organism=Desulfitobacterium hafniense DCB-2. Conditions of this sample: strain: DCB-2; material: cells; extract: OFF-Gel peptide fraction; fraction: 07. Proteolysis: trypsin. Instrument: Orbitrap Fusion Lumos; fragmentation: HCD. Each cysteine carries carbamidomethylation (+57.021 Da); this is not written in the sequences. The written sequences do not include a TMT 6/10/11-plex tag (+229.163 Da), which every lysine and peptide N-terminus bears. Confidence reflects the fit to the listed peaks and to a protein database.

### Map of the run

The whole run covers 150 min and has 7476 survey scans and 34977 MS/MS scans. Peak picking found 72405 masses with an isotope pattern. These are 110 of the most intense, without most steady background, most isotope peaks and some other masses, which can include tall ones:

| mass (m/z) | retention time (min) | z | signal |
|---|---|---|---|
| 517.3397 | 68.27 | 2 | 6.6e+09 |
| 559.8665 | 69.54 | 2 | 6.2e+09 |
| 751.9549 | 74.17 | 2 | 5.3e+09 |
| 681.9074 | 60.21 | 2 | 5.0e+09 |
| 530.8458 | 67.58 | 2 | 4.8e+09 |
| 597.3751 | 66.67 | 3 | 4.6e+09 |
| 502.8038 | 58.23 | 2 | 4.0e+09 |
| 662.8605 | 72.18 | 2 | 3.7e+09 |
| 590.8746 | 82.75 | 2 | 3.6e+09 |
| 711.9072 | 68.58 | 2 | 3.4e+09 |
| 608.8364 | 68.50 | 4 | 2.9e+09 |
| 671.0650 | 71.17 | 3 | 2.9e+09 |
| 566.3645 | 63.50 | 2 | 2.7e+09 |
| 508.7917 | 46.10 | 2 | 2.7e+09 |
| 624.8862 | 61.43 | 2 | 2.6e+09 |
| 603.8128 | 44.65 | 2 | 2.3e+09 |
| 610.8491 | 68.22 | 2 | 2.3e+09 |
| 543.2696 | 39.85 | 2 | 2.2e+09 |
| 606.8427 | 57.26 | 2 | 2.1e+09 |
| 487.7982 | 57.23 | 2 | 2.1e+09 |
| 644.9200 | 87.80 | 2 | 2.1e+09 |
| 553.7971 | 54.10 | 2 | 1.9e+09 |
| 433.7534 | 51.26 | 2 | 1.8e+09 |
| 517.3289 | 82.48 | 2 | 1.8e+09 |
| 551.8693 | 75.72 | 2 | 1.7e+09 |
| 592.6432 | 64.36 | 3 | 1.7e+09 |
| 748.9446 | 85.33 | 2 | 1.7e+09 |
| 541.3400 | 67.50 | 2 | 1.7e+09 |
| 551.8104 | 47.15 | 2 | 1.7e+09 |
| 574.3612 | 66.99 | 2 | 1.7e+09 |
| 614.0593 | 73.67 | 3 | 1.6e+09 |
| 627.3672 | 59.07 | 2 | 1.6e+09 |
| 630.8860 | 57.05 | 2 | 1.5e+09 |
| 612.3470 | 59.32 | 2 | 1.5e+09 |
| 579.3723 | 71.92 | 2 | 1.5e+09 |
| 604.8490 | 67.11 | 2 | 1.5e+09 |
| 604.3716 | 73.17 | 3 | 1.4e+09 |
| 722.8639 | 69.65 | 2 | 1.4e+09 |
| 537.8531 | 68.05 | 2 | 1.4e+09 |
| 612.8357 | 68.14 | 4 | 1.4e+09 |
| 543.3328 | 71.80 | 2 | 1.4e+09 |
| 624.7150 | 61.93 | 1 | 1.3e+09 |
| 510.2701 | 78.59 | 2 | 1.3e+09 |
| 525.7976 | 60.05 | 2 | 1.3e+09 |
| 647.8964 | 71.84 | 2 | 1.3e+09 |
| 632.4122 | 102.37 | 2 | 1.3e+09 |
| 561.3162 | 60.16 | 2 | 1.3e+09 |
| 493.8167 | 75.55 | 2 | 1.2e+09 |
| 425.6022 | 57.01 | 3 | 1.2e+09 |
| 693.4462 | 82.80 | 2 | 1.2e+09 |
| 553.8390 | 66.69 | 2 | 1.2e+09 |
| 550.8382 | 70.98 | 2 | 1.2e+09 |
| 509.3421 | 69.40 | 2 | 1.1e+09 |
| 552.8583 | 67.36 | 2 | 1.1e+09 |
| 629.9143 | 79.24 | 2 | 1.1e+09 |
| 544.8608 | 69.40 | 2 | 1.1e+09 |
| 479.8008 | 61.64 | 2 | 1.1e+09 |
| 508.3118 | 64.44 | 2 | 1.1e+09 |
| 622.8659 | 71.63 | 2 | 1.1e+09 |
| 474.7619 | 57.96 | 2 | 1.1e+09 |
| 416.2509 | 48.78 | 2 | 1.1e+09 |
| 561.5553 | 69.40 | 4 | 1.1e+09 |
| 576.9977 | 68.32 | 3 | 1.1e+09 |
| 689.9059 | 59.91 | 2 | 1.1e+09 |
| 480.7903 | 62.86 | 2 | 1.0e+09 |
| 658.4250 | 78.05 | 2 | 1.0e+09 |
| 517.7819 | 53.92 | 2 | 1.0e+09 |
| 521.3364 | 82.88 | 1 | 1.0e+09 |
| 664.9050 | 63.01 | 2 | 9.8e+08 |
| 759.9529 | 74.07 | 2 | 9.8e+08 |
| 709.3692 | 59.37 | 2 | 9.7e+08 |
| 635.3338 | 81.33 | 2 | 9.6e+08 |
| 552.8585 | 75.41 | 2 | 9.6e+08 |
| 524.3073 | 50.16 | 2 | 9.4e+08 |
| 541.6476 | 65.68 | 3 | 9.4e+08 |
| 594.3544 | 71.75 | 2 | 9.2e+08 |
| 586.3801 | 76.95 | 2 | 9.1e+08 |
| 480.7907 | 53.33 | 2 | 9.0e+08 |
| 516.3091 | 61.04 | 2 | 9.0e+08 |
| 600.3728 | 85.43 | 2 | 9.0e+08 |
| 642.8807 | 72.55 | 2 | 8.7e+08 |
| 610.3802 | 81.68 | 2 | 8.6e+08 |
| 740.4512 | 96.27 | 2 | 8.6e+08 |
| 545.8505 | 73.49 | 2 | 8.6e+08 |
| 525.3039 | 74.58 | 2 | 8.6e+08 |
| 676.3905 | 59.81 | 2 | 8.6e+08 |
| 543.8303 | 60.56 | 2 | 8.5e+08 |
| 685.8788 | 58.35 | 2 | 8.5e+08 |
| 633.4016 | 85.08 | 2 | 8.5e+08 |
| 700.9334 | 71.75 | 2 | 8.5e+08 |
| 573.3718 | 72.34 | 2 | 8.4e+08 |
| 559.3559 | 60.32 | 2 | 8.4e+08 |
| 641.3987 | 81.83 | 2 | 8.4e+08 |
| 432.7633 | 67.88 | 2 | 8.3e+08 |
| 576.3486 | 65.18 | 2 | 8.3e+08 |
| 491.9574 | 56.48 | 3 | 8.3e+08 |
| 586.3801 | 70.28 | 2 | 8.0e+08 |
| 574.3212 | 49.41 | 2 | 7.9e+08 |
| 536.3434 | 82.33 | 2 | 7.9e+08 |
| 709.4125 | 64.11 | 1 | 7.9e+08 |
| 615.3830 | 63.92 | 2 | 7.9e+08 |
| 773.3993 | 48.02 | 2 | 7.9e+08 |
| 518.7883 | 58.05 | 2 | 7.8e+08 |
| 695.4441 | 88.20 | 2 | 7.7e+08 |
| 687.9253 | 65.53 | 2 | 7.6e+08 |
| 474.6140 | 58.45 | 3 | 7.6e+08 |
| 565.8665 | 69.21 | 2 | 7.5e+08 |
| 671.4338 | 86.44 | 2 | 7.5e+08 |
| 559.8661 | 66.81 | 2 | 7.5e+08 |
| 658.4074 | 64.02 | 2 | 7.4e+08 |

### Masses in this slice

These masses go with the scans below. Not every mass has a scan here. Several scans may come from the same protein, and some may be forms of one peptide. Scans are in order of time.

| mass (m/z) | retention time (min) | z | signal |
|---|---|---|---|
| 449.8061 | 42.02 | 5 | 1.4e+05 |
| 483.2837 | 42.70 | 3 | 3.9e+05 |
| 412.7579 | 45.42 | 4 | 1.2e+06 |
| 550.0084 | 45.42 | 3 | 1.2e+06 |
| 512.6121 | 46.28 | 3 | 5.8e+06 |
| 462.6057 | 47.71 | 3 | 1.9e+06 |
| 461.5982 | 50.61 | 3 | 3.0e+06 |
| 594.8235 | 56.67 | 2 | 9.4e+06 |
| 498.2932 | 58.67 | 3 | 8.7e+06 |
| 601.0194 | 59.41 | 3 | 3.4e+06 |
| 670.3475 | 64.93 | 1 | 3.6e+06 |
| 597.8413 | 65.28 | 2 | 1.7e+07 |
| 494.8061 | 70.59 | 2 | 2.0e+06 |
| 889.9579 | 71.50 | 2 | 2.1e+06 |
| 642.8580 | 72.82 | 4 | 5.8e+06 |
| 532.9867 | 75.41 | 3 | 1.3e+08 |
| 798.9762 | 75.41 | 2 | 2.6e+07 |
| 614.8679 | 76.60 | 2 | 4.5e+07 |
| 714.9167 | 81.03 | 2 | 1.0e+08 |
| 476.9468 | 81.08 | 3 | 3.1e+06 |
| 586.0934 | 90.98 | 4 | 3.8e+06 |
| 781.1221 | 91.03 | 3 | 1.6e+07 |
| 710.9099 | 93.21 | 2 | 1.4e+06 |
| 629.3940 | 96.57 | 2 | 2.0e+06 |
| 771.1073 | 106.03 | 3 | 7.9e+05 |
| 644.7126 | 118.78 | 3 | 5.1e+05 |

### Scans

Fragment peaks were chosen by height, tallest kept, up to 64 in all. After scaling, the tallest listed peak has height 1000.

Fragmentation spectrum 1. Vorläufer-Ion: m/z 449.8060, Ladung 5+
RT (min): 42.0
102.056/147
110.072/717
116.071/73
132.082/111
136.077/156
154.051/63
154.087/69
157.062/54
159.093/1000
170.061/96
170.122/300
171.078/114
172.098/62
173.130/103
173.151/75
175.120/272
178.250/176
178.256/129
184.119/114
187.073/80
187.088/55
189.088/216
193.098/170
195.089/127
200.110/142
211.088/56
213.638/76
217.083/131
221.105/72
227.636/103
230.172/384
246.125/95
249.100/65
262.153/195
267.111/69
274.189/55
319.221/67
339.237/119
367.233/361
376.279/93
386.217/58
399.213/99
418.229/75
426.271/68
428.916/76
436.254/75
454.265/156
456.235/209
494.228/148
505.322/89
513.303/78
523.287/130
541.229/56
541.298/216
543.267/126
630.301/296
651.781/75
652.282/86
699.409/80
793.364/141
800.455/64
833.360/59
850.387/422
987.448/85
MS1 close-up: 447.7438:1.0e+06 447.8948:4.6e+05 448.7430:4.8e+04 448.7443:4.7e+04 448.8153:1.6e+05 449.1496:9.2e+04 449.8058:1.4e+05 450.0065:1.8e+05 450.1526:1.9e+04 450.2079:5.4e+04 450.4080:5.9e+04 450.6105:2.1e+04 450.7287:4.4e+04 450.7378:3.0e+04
Ions assigned: 102.056 (imm(E)); 110.072 (imm(H)); 136.077 (imm(Y)); 159.093 (imm(W)); 175.120 (y1); 184.119 (b1²⁺); 187.073 (EG internal); 189.088 (SE-CO internal); 195.089 (HG internal); 200.110 (y3²⁺); 217.083 (SE internal); 227.636 (b2²⁺); 230.172 (whole tag); 249.100 (EH-H2O internal); 262.153 (y2); 267.111 (EH internal); 339.237 (a1); 367.233 (b1); 399.213 (y3); 426.271 (a2); 436.254 (b2-H2O); 454.265 (b2); 456.235 (y4); 494.228 (y9²⁺); 513.303 (a3); 523.287 (b3-H2O); 541.298 (b3); 543.267 (y5); 630.301 (y6); 651.781 (y12²⁺); 652.282 (y12²⁺ isotope); 793.364 (y7); 833.360 (y8-NH3); 850.387 (y8); 987.448 (y9)
Candidates:
1) HSSWSEGEEHGYSSGHSR | very strong, 99%
Source protein: Filaggrin-2 (FLG2, Q5D862, Homo sapiens), a common contaminant

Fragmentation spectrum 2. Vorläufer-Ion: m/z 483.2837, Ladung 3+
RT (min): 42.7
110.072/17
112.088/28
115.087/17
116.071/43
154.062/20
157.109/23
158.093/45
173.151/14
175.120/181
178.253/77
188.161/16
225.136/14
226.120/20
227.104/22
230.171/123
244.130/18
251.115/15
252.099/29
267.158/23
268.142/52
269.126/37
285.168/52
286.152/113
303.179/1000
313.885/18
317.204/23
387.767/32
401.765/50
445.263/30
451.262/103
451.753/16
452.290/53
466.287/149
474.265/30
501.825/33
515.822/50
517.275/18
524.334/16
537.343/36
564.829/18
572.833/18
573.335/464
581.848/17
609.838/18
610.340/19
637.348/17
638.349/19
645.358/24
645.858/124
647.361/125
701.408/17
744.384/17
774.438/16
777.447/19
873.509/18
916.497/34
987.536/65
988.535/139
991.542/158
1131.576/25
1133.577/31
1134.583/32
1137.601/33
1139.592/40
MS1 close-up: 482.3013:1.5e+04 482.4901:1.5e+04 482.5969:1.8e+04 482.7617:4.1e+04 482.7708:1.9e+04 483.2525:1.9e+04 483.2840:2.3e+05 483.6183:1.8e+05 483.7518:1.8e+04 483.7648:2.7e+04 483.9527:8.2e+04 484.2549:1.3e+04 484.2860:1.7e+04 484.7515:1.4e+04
Ions assigned: 112.088 (imm(R-NH3)); 157.109 (y1-H2O); 158.093 (y1-NH3); 175.120 (y1); 230.171 (whole tag); 285.168 (y2-H2O); 286.152 (y2-NH3); 303.179 (y2); 317.204 (b1); 401.765 (b3²⁺); 445.263 (b2); 466.287 (b4²⁺); 515.822 (b5²⁺); 517.275 (y4); 573.335 (b6²⁺); 701.408 (KEVD internal)
Candidates:
1) SQKEVDQR | very strong, 99%
Source protein: Ribonuclease Y (rny, Q24W62)

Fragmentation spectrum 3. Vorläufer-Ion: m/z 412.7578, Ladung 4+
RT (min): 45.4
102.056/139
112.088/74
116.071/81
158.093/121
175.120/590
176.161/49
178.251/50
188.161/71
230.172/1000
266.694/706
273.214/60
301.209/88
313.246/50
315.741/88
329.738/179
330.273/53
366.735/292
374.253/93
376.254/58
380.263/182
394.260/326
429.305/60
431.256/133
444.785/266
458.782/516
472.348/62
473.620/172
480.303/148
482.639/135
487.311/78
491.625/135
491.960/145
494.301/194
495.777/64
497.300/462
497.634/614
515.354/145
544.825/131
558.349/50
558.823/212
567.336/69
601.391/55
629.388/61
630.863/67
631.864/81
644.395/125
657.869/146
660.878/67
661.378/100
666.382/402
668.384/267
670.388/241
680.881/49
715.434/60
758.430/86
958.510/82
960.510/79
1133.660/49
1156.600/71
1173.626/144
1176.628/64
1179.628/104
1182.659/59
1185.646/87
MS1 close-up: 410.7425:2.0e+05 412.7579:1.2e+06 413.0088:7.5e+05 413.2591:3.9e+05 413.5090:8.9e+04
Ions assigned: 102.056 (imm(E)); 112.088 (imm(R-NH3)); 158.093 (y1-NH3); 175.120 (y1); 230.172 (whole tag); 266.694 (y2²⁺); 273.214 (a1); 301.209 (b1); 329.738 (b2²⁺); 366.735 (y4²⁺); 394.260 (b3²⁺); 431.256 (y5²⁺); 458.782 (b4²⁺); 494.301 (b5²⁺); 495.777 (y6²⁺); 515.354 (y2-NH3); 558.349 (AEK internal); 558.823 (b6²⁺); 644.395 (y3-NH3); 715.434 (y4-NH3)
Candidates:
1) AKEEAEKR | very strong, 99%
Source protein: Ribonuclease Y (rny, Q24W62)

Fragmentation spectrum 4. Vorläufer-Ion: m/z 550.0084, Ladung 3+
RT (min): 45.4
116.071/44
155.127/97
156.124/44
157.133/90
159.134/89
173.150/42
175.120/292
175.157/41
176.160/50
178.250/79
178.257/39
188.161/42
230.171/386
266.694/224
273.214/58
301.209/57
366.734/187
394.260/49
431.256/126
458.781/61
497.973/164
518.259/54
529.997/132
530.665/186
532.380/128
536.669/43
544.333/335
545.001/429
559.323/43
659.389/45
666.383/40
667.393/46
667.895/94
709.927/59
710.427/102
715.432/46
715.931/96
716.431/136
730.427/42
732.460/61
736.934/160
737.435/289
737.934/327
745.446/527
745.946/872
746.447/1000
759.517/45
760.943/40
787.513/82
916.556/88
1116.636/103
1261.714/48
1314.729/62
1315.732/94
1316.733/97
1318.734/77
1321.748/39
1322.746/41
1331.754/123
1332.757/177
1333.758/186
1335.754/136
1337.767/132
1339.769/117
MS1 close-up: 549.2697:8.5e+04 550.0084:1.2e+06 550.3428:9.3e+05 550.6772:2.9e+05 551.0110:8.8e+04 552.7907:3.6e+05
The same neutral mass as scan 3, in a different charge state and at about the same time. The peaks in common include that scan's b1, b3²⁺, b4²⁺, y1, y2²⁺, y4²⁺ and y5²⁺.
Ions assigned: 175.120 (y1); 230.171 (whole tag); 266.694 (y2²⁺); 273.214 (a1); 301.209 (b1); 366.734 (y4²⁺); 394.260 (b3²⁺); 431.256 (y5²⁺); 458.781 (b4²⁺); 532.380 (y2); 544.333 (p-NH3³⁺); 715.432 (y4-NH3); 732.460 (y4); 759.517 (a3); 787.513 (b3); 916.556 (b4); 1116.636 (b6)
Candidates:
1) AKEEAEKR | very strong, 98%
Source protein: Ribonuclease Y (rny, Q24W62)

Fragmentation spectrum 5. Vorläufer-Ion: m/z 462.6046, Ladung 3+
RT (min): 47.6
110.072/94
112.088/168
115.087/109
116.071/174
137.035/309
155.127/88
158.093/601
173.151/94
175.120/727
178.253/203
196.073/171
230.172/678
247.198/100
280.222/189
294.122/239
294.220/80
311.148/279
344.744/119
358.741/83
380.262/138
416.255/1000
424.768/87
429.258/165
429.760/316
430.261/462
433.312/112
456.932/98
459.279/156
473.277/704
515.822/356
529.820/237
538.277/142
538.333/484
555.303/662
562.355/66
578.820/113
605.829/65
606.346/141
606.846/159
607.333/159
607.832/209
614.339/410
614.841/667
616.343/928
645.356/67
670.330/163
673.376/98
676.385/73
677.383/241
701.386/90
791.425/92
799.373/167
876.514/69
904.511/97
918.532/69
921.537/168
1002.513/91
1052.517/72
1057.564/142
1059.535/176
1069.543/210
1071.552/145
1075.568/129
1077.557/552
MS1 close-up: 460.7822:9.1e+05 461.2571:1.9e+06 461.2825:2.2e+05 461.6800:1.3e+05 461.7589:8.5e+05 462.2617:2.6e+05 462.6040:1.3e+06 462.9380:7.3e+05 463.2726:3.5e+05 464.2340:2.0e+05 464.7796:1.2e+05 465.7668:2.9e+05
Ions assigned: 110.072 (imm(H)); 112.088 (imm(R-NH3)); 158.093 (y1-NH3); 175.120 (y1); 230.172 (whole tag); 294.220 (b1²⁺); 311.148 (y2-NH3); 358.741 (b2²⁺); 416.255 (b3²⁺); 456.932 (p-NH3³⁺); 473.277 (b4²⁺); 529.820 (b5²⁺); 538.277 (y4-NH3); 555.303 (y4); 606.346 (b6²⁺); 606.846 (b6²⁺ isotope); 670.330 (y5); 799.373 (y6)
Candidates:
1) KEDNLH[Oxidation]R | strong, 90%
Source protein: Ribonuclease Y (rny, Q24W62)

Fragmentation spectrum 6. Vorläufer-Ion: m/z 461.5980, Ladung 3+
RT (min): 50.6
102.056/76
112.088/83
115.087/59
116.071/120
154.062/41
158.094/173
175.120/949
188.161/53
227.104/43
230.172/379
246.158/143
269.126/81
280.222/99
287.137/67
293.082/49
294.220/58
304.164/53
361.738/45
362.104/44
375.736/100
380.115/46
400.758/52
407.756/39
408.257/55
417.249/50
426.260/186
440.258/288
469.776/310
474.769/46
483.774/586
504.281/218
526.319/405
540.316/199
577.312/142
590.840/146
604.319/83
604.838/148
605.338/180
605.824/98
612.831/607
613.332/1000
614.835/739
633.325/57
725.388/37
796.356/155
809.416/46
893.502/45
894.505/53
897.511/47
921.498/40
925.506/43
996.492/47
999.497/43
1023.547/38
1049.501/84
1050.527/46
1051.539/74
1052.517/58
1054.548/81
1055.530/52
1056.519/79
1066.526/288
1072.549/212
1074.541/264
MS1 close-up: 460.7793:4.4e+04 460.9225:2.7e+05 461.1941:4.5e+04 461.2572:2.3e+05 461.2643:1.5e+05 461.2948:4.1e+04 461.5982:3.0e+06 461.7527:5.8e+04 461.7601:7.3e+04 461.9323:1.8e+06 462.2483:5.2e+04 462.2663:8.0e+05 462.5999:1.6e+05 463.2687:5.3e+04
Ions assigned: 102.056 (imm(E)); 112.088 (imm(R-NH3)); 158.094 (y1-NH3); 175.120 (y1); 230.172 (whole tag); 287.137 (y2-NH3); 294.220 (b1²⁺); 304.164 (y2); 362.104 (M[Dioxidation]ES-H2O internal); 375.736 (b2²⁺); 380.115 (M[Dioxidation]ES internal); 417.249 (y3); 440.258 (b3²⁺); 474.769 (b4-H2O²⁺); 483.774 (b4²⁺); 504.281 (y4); 540.316 (b5²⁺); 604.838 (b6²⁺); 605.338 (b6²⁺ isotope); 633.325 (y5); 796.356 (y6)
Candidates:
1) KM[Dioxidation]ESLER | strong, 90%
Source protein: Ribonuclease Y (rny, Q24W62)

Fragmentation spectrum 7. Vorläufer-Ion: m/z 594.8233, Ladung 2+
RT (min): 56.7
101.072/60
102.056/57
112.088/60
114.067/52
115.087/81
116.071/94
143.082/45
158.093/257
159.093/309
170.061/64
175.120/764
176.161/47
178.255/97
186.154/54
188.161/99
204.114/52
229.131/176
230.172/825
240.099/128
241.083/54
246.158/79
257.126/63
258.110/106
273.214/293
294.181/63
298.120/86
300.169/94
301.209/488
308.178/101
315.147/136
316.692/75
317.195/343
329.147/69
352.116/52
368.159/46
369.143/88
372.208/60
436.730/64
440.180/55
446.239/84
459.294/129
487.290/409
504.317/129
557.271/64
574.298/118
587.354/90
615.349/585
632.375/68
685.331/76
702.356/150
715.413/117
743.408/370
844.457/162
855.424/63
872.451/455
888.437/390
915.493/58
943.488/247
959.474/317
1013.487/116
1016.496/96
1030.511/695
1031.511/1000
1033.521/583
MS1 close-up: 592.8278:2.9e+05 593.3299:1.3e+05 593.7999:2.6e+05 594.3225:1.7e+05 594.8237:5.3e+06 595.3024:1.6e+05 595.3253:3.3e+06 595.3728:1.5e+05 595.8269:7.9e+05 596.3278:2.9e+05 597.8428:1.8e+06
Ions assigned: 101.072 (imm(Q)); 102.056 (imm(E)); 112.088 (imm(R-NH3)); 115.087 (AA-CO internal); 143.082 (AA internal); 158.093 (y1-NH3); 159.093 (imm(W)); 175.120 (y1); 229.131 (y2-NH3); 230.172 (whole tag); 240.099 (QE-H2O internal); 246.158 (y2); 257.126 (QQ internal); 258.110 (QE internal); 273.214 (a1); 300.169 (y3-NH3); 301.209 (b1); 315.147 (WQ internal); 317.195 (y3); 329.147 (QEA internal); 446.239 (y4); 459.294 (a2); 487.290 (b2); 557.271 (y5-NH3); 574.298 (y5); 587.354 (a3); 615.349 (b3); 685.331 (y6-NH3); 702.356 (y6); 715.413 (a4); 743.408 (b4); 844.457 (a5); 855.424 (b5-NH3); 872.451 (b5); 888.437 (y7); 915.493 (a6); 943.488 (b6)
Candidates:
1) AWQQEAAR | very strong, 99%
Source protein: AAA ATPase central domain protein (Dhaf_2759, B8FWH2)

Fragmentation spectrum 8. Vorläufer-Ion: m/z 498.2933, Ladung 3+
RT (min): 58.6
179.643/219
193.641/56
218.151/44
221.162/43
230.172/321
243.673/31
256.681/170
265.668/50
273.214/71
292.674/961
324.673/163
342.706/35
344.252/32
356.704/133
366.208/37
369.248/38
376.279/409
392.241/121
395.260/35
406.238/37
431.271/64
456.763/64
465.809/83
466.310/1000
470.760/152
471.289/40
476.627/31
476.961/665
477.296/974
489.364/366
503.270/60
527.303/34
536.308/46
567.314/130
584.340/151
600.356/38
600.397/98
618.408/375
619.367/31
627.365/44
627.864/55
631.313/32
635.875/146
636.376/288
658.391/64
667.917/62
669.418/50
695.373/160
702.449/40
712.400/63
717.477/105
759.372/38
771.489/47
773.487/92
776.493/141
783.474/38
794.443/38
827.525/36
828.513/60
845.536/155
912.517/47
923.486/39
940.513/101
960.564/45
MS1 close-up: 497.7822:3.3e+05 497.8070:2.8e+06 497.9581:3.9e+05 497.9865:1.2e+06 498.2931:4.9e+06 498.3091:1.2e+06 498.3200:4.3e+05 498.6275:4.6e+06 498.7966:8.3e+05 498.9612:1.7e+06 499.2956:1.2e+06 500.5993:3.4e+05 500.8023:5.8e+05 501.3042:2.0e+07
Ions assigned: 193.641 (b1²⁺); 230.172 (whole tag); 324.673 (b3²⁺); 376.279 (y1); 476.961 (p-CH4SO³⁺); 477.296 (p-CH4SO³⁺ isotope); 489.364 (y2); 584.340 (b3-CH4SO); 600.397 (y3-H2O); 618.408 (y3); 631.313 (b3-NH3); 712.400 (b4-CH4SO); 717.477 (y4); 759.372 (b4-NH3); 827.525 (y5-H2O); 828.513 (y5-NH3); 845.536 (y5); 940.513 (b6-CH4SO); 960.564 (y6)
Candidates:
1) RM[Oxidation]DQVELK | very strong, 99%
Source protein: DUF4446 domain-containing protein (Dhaf_4951, B8G0K7)

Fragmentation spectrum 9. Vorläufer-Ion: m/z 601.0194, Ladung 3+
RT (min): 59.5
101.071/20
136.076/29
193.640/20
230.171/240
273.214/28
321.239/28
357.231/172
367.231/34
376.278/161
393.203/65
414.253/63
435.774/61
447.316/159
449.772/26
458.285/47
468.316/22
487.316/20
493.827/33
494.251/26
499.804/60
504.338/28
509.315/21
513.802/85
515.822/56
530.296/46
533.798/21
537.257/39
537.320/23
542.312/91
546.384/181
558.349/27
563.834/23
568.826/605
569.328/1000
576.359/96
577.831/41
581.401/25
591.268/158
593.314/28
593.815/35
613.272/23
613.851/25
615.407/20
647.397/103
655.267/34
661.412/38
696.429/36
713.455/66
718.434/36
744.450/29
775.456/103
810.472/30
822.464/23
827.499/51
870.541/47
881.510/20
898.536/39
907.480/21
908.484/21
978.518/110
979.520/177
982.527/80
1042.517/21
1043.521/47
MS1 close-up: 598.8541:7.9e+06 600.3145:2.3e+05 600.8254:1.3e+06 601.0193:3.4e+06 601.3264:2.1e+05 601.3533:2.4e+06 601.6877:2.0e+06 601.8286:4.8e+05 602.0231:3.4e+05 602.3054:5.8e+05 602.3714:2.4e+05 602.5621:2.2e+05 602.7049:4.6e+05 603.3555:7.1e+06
Ions assigned: 101.071 (imm(Q)); 193.640 (b1²⁺); 230.171 (whole tag); 357.231 (b4²⁺); 376.278 (y1); 414.253 (b5²⁺); 447.316 (y2); 449.772 (b6²⁺); 468.316 (b2-NH3); 513.802 (b7²⁺); 533.798 (b8-NH3²⁺); 542.312 (b8²⁺); 558.349 (y3-H2O); 568.826 (b9-H2O²⁺); 576.359 (y3); 577.831 (b9²⁺); 581.401 (b3-NH3); 593.314 (y10-H2O²⁺); 593.815 (y10-H2O²⁺ isotope); 647.397 (y4); 696.429 (b4-NH3); 713.455 (b4); 718.434 (y5); 775.456 (y6); 810.472 (b5-NH3); 827.499 (b5); 870.541 (a6); 881.510 (b6-NH3); 898.536 (b6)
Candidates:
1) RVIDNAQGAAEAK | very strong, 99%
Source protein: Ribonuclease Y (rny, Q24W62)

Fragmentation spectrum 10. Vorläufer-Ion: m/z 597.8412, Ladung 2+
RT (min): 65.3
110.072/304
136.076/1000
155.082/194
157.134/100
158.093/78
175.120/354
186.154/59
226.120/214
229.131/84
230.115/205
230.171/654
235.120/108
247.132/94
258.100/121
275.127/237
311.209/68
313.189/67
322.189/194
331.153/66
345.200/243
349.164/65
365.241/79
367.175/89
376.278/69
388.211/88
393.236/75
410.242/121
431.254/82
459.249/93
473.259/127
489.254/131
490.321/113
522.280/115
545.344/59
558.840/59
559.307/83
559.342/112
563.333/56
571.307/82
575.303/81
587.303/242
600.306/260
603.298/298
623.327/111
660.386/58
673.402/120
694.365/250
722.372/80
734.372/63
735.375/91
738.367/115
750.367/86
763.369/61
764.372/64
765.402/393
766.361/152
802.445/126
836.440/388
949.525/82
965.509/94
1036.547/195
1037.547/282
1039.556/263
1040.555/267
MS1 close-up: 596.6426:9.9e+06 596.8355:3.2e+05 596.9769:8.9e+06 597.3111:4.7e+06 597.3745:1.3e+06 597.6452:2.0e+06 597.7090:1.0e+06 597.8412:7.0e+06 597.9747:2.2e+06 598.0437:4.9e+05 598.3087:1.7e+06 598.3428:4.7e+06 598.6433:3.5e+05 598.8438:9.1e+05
Ions assigned: 136.076 (imm(Y)); 158.093 (y1-NH3); 175.120 (y1); 229.131 (y2-NH3); 230.171 (whole tag); 365.241 (a1); 393.236 (b1); 522.280 (b2); 623.327 (b3); 673.402 (y7); 694.365 (b4); 765.402 (b5); 802.445 (y8); 836.440 (b6); 949.525 (b7)
Candidates:
1) YETAAAIAR | very strong, 99%
Source protein: Putative cell wall binding repeat 2-containing protein (Dhaf_2155, B8FS51)

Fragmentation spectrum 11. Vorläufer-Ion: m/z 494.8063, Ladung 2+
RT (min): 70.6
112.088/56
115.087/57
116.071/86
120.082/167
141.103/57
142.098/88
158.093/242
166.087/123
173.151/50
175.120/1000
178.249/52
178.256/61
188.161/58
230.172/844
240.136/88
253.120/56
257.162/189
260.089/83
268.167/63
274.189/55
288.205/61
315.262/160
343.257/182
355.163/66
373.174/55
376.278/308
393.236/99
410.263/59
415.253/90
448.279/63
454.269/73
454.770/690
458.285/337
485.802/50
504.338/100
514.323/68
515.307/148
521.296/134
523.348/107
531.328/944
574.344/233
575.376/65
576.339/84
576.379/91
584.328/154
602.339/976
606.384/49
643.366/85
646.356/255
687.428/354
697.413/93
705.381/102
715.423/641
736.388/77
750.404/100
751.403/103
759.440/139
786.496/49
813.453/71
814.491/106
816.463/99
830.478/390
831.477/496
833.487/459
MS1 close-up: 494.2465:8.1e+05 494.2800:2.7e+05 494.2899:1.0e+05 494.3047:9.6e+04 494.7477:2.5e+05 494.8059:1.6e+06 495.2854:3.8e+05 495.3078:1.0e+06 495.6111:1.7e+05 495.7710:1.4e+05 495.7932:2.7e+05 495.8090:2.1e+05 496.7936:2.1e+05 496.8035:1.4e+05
Ions assigned: 112.088 (imm(R-NH3)); 158.093 (y1-NH3); 175.120 (y1); 230.172 (whole tag); 257.162 (y2-NH3); 260.089 (DGS internal); 274.189 (y2); 315.262 (a1); 343.257 (b1); 373.174 (DGSL internal); 458.285 (b2); 485.802 (p-H2O²⁺); 515.307 (b3); 531.328 (y5); 574.344 (a4); 584.328 (b4-H2O); 602.339 (b4); 646.356 (y6); 687.428 (a5); 697.413 (b5-H2O); 715.423 (b5); 786.496 (a6); 814.491 (b6)
Candidates:
1) IDGSLVR | weak, 60%
2) LDGSLVR | very weak, 35%
I/L variants: identical fragment masses.
Source protein: Twitching motility protein (Dhaf_3527, B8FQ84)

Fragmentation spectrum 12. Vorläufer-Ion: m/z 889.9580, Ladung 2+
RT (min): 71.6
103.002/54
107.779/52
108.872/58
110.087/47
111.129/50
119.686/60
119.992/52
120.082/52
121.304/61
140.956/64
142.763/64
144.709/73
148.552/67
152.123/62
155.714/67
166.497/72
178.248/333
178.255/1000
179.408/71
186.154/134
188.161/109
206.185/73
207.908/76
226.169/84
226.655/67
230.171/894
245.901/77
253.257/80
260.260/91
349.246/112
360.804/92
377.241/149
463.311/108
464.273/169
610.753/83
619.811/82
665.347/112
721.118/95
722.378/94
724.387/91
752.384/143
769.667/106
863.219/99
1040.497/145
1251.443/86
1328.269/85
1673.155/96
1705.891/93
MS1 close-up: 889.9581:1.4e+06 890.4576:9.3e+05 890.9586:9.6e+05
Ions assigned: 120.082 (imm(F)); 230.171 (whole tag); 349.246 (a1); 377.241 (b1); 463.311 (y2); 464.273 (b2); 665.347 (b4); 724.387 (a5); 752.384 (b5); 1040.497 (b8)
Candidates:
1) FSNSSSSNEFSK | strong, 85%
Source protein: Filaggrin-2 (FLG2, Q5D862, Homo sapiens), a common contaminant

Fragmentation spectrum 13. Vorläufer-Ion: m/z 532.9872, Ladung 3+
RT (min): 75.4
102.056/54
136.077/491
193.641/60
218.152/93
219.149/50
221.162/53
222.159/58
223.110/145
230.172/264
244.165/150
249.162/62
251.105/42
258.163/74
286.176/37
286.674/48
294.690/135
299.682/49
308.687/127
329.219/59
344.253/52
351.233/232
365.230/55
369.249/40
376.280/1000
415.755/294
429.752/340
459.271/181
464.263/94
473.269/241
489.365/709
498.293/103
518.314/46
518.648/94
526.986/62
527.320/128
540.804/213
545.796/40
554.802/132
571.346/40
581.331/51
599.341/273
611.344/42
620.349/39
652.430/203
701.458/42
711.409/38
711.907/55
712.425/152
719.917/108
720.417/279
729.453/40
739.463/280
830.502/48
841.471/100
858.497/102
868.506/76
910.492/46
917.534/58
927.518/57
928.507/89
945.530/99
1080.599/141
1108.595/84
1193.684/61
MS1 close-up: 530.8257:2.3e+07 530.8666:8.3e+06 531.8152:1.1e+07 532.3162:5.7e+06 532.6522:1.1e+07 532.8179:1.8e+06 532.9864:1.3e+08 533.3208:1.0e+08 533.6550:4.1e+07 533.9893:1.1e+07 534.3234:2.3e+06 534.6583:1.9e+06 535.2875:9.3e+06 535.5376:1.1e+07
Ions assigned: 102.056 (imm(E)); 136.077 (imm(Y)); 193.641 (b1²⁺); 223.110 (SY-CO internal); 230.172 (whole tag); 251.105 (SY internal); 258.163 (b2²⁺); 299.682 (b3-H2O²⁺); 308.687 (b3²⁺); 365.230 (b4²⁺); 376.280 (y1); 429.752 (b5²⁺); 464.263 (b6-H2O²⁺); 473.269 (b6²⁺); 489.365 (y2); 498.293 (b2-NH3); 526.986 (p-H2O³⁺); 545.796 (b7-H2O²⁺); 554.802 (b7²⁺); 599.341 (b3-NH3); 611.344 (b8²⁺); 652.430 (y3); 701.458 (a4); 712.425 (b4-NH3); 729.453 (b4); 739.463 (y4); 830.502 (a5); 841.471 (b5-NH3); 858.497 (b5); 868.506 (y5); 917.534 (a6); 927.518 (b6-H2O); 928.507 (b6-NH3); 945.530 (b6); 1080.599 (a7); 1108.595 (b7); 1193.684 (y8-H2O)
Candidates:
1) RETLESYIK | very strong, 99%
Source protein: Ribonuclease Y (rny, Q24W62)

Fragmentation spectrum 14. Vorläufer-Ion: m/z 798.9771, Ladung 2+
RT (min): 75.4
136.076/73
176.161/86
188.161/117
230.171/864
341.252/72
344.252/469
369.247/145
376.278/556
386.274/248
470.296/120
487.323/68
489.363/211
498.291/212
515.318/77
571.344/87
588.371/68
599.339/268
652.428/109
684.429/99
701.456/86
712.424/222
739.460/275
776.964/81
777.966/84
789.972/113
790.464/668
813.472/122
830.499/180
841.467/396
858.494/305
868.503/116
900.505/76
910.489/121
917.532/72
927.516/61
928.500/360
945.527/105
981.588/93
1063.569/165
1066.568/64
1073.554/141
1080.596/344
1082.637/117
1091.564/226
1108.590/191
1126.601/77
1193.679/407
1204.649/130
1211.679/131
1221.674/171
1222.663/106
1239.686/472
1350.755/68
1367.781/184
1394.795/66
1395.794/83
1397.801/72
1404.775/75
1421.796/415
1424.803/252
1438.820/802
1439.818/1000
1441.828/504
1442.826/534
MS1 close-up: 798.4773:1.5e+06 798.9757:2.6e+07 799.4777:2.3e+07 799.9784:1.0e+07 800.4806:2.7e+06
Same neutral mass as scan 13, at another charge and at about the same time. Shared peaks include that scan's b5, b6, b7, y1, y2, y3, y4 and y5.
Ions assigned: 136.076 (imm(Y)); 230.171 (whole tag); 376.278 (y1); 386.274 (b1); 487.323 (a2); 489.363 (y2); 498.291 (b2-NH3); 515.318 (b2); 588.371 (a3); 599.339 (b3-NH3); 652.428 (y3); 712.424 (b4-NH3); 739.460 (y4); 789.972 (p-H2O²⁺); 790.464 (p-NH3²⁺); 830.499 (a5); 841.467 (b5-NH3); 858.494 (b5); 868.503 (y5); 917.532 (a6); 927.516 (b6-H2O); 928.500 (b6-NH3); 945.527 (b6); 981.588 (y6); 1080.596 (a7); 1082.637 (y7); 1091.564 (b7-NH3); 1108.590 (b7); 1193.679 (y8-H2O); 1204.649 (b8-NH3); 1211.679 (y8); 1221.674 (b8)
Candidates:
1) RETLESYIK | very strong, 99%
Source protein: Ribonuclease Y (rny, Q24W62)

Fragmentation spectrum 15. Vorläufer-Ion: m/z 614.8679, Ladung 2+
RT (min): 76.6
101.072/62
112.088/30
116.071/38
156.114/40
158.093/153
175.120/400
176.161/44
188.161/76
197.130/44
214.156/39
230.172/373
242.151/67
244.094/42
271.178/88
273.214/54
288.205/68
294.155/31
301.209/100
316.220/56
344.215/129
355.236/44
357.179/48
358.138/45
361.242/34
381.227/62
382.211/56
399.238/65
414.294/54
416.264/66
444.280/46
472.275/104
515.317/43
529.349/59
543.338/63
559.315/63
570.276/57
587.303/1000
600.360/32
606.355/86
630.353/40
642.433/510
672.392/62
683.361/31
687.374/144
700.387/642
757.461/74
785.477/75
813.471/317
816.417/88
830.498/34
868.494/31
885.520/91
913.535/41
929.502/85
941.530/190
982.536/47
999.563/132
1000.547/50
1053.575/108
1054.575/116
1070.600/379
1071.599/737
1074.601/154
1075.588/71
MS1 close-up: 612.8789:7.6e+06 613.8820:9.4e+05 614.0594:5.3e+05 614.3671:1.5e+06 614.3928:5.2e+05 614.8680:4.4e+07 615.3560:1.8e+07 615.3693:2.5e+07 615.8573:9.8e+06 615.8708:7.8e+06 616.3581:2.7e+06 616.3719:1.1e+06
Ions assigned: 101.072 (imm(Q)); 112.088 (imm(R-NH3)); 158.093 (y1-NH3); 175.120 (y1); 214.156 (IQ-CO internal); 230.172 (whole tag); 242.151 (IQ internal); 244.094 (QD internal); 271.178 (y2-NH3); 288.205 (y2); 316.220 (a1); 344.215 (b1); 355.236 (LIQ internal); 357.179 (QDL internal); 399.238 (y3-NH3); 416.264 (y3); 444.280 (a2); 472.275 (b2); 529.349 (y4); 570.276 (b3-NH3); 587.303 (b3); 606.355 (p-NH3²⁺); 642.433 (y5); 672.392 (a4); 683.361 (b4-NH3); 700.387 (b4); 757.461 (y6); 785.477 (a5); 813.471 (b5); 868.494 (y7-NH3); 885.520 (y7); 913.535 (a6); 941.530 (b6)
Candidates:
1) NQDLIQLR | very strong, 99%
Source protein: 4Fe-4S ferredoxin iron-sulfur binding domain protein (Dhaf_1510, B8FP37)

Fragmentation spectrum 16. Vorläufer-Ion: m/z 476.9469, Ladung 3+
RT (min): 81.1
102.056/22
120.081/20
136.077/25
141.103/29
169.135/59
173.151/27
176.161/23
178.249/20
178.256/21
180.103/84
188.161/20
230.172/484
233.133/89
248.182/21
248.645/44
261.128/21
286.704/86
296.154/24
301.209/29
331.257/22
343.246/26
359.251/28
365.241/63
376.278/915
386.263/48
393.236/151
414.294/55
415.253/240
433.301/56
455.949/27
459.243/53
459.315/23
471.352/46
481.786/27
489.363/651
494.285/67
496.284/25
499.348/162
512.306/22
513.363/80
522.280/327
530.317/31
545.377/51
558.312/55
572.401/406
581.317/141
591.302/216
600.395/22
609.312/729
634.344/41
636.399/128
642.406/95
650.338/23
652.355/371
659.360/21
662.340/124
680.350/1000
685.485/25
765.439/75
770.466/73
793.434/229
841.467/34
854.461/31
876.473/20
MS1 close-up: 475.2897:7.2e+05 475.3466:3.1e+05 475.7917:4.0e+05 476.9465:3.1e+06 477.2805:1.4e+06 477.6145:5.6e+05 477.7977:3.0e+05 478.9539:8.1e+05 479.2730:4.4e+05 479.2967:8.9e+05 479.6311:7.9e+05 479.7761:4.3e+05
Ions assigned: 102.056 (imm(E)); 136.077 (imm(Y)); 230.172 (whole tag); 233.133 (IM[Oxidation]-CO internal); 261.128 (IM[Oxidation] internal); 359.251 (y1-NH3); 365.241 (a1); 376.278 (y1); 393.236 (b1); 471.352 (y2-H2O); 489.363 (y2); 494.285 (a2); 522.280 (b2); 572.401 (y3-CH4SO); 581.317 (a3); 591.302 (b3-H2O); 609.312 (b3); 636.399 (y3); 652.355 (a4); 662.340 (b4-H2O); 680.350 (b4); 685.485 (y4-CH4SO); 765.439 (a5); 793.434 (b5); 876.473 (b6-CH4SO)
Candidates:
1) YESAIM[Oxidation]IK | very strong, 99%
Source protein: Ribonuclease Y (rny, Q24W62)

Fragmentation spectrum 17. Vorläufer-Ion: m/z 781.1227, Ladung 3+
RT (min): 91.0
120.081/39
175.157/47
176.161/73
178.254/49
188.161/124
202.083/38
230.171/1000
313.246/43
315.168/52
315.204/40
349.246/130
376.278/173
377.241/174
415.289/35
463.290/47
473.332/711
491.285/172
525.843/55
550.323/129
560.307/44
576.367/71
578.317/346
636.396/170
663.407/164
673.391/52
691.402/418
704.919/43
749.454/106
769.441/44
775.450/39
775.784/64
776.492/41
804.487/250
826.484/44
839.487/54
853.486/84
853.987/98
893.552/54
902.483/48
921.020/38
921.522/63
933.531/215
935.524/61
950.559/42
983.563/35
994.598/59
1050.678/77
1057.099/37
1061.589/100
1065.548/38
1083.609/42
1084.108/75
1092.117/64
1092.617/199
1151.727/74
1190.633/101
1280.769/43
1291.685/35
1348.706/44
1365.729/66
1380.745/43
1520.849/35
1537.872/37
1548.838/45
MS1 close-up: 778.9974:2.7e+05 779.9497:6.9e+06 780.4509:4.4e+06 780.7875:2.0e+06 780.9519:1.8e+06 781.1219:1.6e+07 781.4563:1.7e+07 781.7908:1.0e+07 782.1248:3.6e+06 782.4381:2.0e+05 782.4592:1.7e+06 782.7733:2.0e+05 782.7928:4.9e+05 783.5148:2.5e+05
Ions assigned: 120.081 (imm(F)); 202.083 (NS internal); 230.171 (whole tag); 315.168 (NSL internal); 349.246 (a1); 376.278 (y1); 377.241 (b1); 415.289 (GK internal); 463.290 (a2); 473.332 (y2); 491.285 (b2); 525.843 (y5²⁺); 550.323 (a3); 560.307 (b3-H2O); 576.367 (y6²⁺); 578.317 (b3); 636.396 (y3); 663.407 (a4); 673.391 (b4-H2O); 691.402 (b4); 704.919 (y8²⁺); 769.441 (y9²⁺); 775.450 (p-NH3³⁺); 775.784 (p-NH3³⁺ isotope); 776.492 (a5); 804.487 (b5); 853.486 (b11²⁺); 853.987 (b11²⁺ isotope); 933.531 (b6); 1050.678 (y5); 1061.589 (b7); 1151.727 (y6); 1190.633 (b8); 1280.769 (y7); 1291.685 (b9); 1348.706 (b10); 1520.849 (y9-NH3); 1537.872 (y9)
Candidates:
1) FNSLIEQETGKYPK | very strong, 99%
Source protein: 4Fe-4S ferredoxin iron-sulfur binding domain protein (Dhaf_1510, B8FP37)

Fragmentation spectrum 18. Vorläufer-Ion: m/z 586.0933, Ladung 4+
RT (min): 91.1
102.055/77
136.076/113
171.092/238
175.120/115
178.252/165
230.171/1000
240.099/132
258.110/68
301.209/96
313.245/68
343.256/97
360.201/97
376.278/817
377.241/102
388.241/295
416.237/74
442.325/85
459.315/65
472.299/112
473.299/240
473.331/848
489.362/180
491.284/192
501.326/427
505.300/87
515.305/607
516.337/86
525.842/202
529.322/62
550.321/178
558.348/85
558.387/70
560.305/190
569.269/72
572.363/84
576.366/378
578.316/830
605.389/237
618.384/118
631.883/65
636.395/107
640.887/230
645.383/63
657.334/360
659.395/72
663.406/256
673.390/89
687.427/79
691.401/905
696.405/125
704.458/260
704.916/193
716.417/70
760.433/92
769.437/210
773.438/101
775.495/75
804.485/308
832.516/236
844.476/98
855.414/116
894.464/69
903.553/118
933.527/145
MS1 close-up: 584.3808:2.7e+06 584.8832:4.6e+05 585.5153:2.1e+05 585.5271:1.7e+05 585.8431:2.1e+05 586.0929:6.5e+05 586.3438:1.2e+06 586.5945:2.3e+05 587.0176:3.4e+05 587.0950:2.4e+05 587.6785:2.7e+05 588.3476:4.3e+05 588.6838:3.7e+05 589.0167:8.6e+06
Same neutral mass as scan 17, in a different charge state and at about the same time. Recurring here: that scan's b6, y1, y2, y3, y5²⁺, y6²⁺, y8²⁺ and y9²⁺.
Ions assigned: 102.055 (imm(E)); 136.076 (imm(Y)); 230.171 (whole tag); 240.099 (EQ-H2O internal); 258.110 (EQ internal); 376.278 (y1); 377.241 (b1); 473.331 (y2); 491.284 (b2); 516.337 (TGK internal); 525.842 (y5²⁺); 550.321 (a3); 560.305 (b3-H2O); 576.366 (y6²⁺); 578.316 (b3); 618.384 (y3-H2O); 631.883 (y7-H2O²⁺); 636.395 (y3); 640.887 (y7²⁺); 645.383 (ETGK internal); 663.406 (a4); 673.390 (b4-H2O); 691.401 (b4); 696.405 (y8-NH3²⁺); 704.916 (y8²⁺); 760.433 (y9-H2O²⁺); 769.437 (y9²⁺); 804.485 (b5); 844.476 (b11-H2O²⁺); 933.527 (b6)
Candidates:
1) FNSLIEQETGKYPK | very strong, 99%
Source protein: 4Fe-4S ferredoxin iron-sulfur binding domain protein (Dhaf_1510, B8FP37)

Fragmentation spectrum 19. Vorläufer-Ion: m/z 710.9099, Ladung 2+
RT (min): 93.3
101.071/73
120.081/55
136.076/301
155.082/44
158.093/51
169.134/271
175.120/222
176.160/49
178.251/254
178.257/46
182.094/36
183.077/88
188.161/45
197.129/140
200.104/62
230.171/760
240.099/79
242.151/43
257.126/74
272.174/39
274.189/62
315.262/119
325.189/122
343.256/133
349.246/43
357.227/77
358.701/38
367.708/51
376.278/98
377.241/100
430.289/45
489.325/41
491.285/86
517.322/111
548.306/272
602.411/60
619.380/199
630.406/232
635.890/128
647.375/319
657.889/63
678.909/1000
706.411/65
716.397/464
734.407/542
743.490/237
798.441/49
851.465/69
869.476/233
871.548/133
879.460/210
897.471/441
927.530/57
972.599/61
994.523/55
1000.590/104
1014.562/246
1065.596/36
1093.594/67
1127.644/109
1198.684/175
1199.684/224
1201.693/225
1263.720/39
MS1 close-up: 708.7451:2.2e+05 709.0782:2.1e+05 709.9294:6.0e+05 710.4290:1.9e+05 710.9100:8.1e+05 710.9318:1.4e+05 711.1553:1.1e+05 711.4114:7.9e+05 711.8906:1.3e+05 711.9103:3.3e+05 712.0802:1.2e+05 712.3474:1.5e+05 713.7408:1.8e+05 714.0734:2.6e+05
Ions assigned: 101.071 (imm(Q)); 158.093 (y1-NH3); 175.120 (y1); 230.171 (whole tag); 274.189 (y2); 315.262 (a1); 343.256 (b1); 357.227 (y3-CH4SO); 430.289 (b2); 489.325 (a3); 517.322 (b3); 602.411 (a4); 630.406 (b4); 678.909 (p-CH4SO²⁺); 743.490 (b5); 871.548 (b6); 927.530 (y8-CH4SO); 972.599 (a7); 1000.590 (b7); 1014.562 (y9-CH4SO)
Candidates:
1) LSSLLQEM[Oxidation]VR | strong, 90%
Source protein: VWA containing CoxE family protein (Dhaf_2760, B8FWH3)

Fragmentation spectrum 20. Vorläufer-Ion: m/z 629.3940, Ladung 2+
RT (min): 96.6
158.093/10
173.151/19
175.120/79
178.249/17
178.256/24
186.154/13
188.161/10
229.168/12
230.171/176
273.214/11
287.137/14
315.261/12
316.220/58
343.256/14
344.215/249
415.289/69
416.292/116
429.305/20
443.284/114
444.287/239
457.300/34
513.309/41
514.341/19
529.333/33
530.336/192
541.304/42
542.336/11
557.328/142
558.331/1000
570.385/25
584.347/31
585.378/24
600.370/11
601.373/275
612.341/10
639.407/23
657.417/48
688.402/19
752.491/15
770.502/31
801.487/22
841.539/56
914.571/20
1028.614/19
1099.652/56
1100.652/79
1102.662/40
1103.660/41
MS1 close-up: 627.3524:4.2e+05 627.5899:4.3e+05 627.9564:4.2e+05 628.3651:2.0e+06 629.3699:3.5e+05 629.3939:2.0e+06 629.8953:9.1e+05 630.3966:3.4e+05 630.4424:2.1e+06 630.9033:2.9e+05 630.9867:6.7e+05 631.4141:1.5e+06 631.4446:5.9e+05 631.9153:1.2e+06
Ions assigned: 158.093 (y1-NH3); 175.120 (y1); 230.171 (whole tag); 287.137 (y2-NH3); 316.220 (a1); 344.215 (b1); 429.305 (a2); 457.300 (b2); 570.385 (b3); 584.347 (y5-NH3); 601.373 (y5); 639.407 (b4-H2O); 657.417 (b4); 688.402 (y6); 752.491 (b5-H2O); 770.502 (b5); 801.487 (y7); 841.539 (b6); 914.571 (y8)
Candidates:
1) NIISLAIQ[Deamidated]R | very strong, 99%
Source protein: Ribonuclease Y (rny, Q24W62)

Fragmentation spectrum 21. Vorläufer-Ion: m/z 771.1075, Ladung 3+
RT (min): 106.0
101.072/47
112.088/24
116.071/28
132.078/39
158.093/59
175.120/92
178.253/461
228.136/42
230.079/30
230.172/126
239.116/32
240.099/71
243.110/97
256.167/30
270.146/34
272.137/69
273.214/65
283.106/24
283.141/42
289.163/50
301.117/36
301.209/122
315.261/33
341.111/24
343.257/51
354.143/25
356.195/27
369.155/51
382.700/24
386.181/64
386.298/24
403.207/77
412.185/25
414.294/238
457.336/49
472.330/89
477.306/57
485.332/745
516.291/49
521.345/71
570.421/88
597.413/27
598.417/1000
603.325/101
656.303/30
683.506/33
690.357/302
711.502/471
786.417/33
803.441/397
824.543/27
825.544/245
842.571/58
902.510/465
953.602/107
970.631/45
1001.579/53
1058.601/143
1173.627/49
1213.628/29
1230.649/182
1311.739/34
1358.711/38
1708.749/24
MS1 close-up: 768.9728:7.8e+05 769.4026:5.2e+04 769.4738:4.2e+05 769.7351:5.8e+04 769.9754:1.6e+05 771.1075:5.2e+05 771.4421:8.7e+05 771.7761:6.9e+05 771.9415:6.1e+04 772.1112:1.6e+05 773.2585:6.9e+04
Ions assigned: 101.072 (imm(Q)); 112.088 (imm(R-NH3)); 158.093 (y1-NH3); 175.120 (y1); 228.136 (LN internal); 230.079 (GDG internal); 230.172 (whole tag); 243.110 (NQ internal); 256.167 (GVV internal); 272.137 (y2-NH3); 273.214 (a1); 289.163 (y2); 301.117 (QGD internal); 301.209 (b1); 356.195 (LNQ internal); 386.181 (y3-NH3); 386.298 (a2); 403.207 (y3); 414.294 (b2); 457.336 (a3); 485.332 (b3); 516.291 (y4); 570.421 (a4); 598.417 (b4); 603.325 (y5); 683.506 (a5); 690.357 (y6); 711.502 (b5); 786.417 (y7-NH3); 803.441 (y7); 825.544 (b6); 902.510 (y8); 953.602 (b7); 1001.579 (y9); 1058.601 (y10); 1173.627 (y11); 1213.628 (y12-NH3); 1230.649 (y12); 1358.711 (y13)
Candidates:
1) ALALLNQQGDGVVLSSINNR | very strong, 99%
Source protein: DUF4446 domain-containing protein (Dhaf_4951, B8G0K7)

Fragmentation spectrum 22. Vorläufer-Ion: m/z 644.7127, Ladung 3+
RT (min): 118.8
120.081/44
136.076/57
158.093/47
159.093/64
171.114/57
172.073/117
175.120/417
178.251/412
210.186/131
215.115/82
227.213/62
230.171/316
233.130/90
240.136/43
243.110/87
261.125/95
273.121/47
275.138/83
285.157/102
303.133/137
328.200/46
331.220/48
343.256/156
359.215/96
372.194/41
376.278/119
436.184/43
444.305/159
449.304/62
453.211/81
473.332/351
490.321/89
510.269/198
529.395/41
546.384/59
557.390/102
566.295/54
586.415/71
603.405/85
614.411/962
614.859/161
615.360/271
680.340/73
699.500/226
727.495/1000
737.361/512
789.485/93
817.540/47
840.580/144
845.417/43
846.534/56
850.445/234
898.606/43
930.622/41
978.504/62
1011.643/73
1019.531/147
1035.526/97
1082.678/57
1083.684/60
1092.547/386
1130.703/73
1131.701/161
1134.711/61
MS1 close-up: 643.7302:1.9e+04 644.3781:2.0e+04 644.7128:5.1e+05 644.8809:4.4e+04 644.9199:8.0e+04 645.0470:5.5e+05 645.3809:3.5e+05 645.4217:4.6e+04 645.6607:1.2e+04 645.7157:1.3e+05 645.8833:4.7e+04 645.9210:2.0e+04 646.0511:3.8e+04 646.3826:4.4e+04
Ions assigned: 136.076 (imm(Y)); 158.093 (y1-NH3); 171.114 (LG internal); 172.073 (GN internal); 175.120 (y1); 230.171 (whole tag); 243.110 (GGGA internal); 273.121 (y2-NH3); 275.138 (y4-NH3²⁺); 285.157 (LGN internal); 343.256 (b1); 436.184 (y3-NH3); 444.305 (b2); 453.211 (y3); 529.395 (a3); 557.390 (b3); 566.295 (y4); 586.415 (a4); 614.411 (b4); 680.340 (y5); 699.500 (a5); 727.495 (b5); 737.361 (y6); 840.580 (b6); 850.445 (y7); 978.504 (y9); 1011.643 (b9); 1035.526 (y10); 1082.678 (b10); 1083.684 (b10 isotope); 1092.547 (y11)
Candidates:
1) LTLGLIGGGALGNLYDR | very strong, 99%
Source protein: Lipoprotein signal peptidase (lspA, B8FT17)

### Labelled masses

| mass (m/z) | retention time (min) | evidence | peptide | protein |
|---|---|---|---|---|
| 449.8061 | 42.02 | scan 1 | HSSWSEGEEHGYSSGHSR | FLG2 of Homo sapiens, a contaminant |
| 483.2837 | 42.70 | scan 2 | SQKEVDQR | rny |
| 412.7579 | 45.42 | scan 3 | AKEEAEKR | rny |
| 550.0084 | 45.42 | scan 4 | AKEEAEKR | rny |
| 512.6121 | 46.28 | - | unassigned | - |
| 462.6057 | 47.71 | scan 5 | KEDNLH[Oxidation]R | rny |
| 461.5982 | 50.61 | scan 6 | KM[Dioxidation]ESLER | rny |
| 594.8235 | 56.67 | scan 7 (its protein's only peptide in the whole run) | AWQQEAAR | AAA ATPase central domain protein (B8FWH2) (rests on one peptide) |
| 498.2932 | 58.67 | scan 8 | RM[Oxidation]DQVELK | DUF4446 domain-containing protein (B8G0K7) |
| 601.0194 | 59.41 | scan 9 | RVIDNAQGAAEAK | rny |
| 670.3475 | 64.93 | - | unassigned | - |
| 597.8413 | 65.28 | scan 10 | YETAAAIAR | Putative cell wall binding repeat 2-containing protein (B8FS51) |
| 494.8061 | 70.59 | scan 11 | IDGSLVR (I or L uncertain) | Twitching motility protein (B8FQ84) |
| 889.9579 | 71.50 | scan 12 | FSNSSSSNEFSK | FLG2 of Homo sapiens, a contaminant |
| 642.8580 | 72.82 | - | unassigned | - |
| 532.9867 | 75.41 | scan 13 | RETLESYIK | rny |
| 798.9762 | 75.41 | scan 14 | RETLESYIK | rny |
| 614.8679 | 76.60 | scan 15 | NQDLIQLR | 4Fe-4S ferredoxin iron-sulfur binding domain protein (B8FP37) |
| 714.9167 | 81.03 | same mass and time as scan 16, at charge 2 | YESAIM[Oxidation]IK | rny |
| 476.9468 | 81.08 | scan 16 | YESAIM[Oxidation]IK | rny |
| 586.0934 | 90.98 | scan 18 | FNSLIEQETGKYPK | 4Fe-4S ferredoxin iron-sulfur binding domain protein (B8FP37) |
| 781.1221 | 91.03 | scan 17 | FNSLIEQETGKYPK | 4Fe-4S ferredoxin iron-sulfur binding domain protein (B8FP37) |
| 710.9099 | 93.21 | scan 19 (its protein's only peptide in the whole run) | LSSLLQEM[Oxidation]VR | VWA containing CoxE family protein (B8FWH3) (rests on one peptide) |
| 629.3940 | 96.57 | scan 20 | NIISLAIQ[Deamidated]R | rny |
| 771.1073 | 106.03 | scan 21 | ALALLNQQGDGVVLSSINNR | DUF4446 domain-containing protein (B8G0K7) |
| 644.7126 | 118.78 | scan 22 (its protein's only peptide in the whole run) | LTLGLIGGGALGNLYDR | lspA (rests on one peptide) |

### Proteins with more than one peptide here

- Scans 1 and 12: 2 peptides of Filaggrin-2 (FLG2, Q5D862, Homo sapiens), a common contaminant. These scans cover residues 131-148 and 404-415 of its 2391 residues.
- Scans 2, 3, 4, 5, 6, 9, 13, 14, 16 and 20: 8 peptides of Ribonuclease Y (rny, Q24W62). These scans cover residues 53-65, 112-125, 173-180, 186-193, 196-204, 295-302 and 439-447 of its 524 residues.
- Scans 8 and 21: 2 peptides of DUF4446 domain-containing protein (Dhaf_4951, B8G0K7). These scans cover residues 78-85 and 111-130 of its 166 residues.
- Scans 15, 17 and 18: 2 peptides of 4Fe-4S ferredoxin iron-sulfur binding domain protein (Dhaf_1510, B8FP37). These scans cover residues 35-48 and 158-165 of its 182 residues.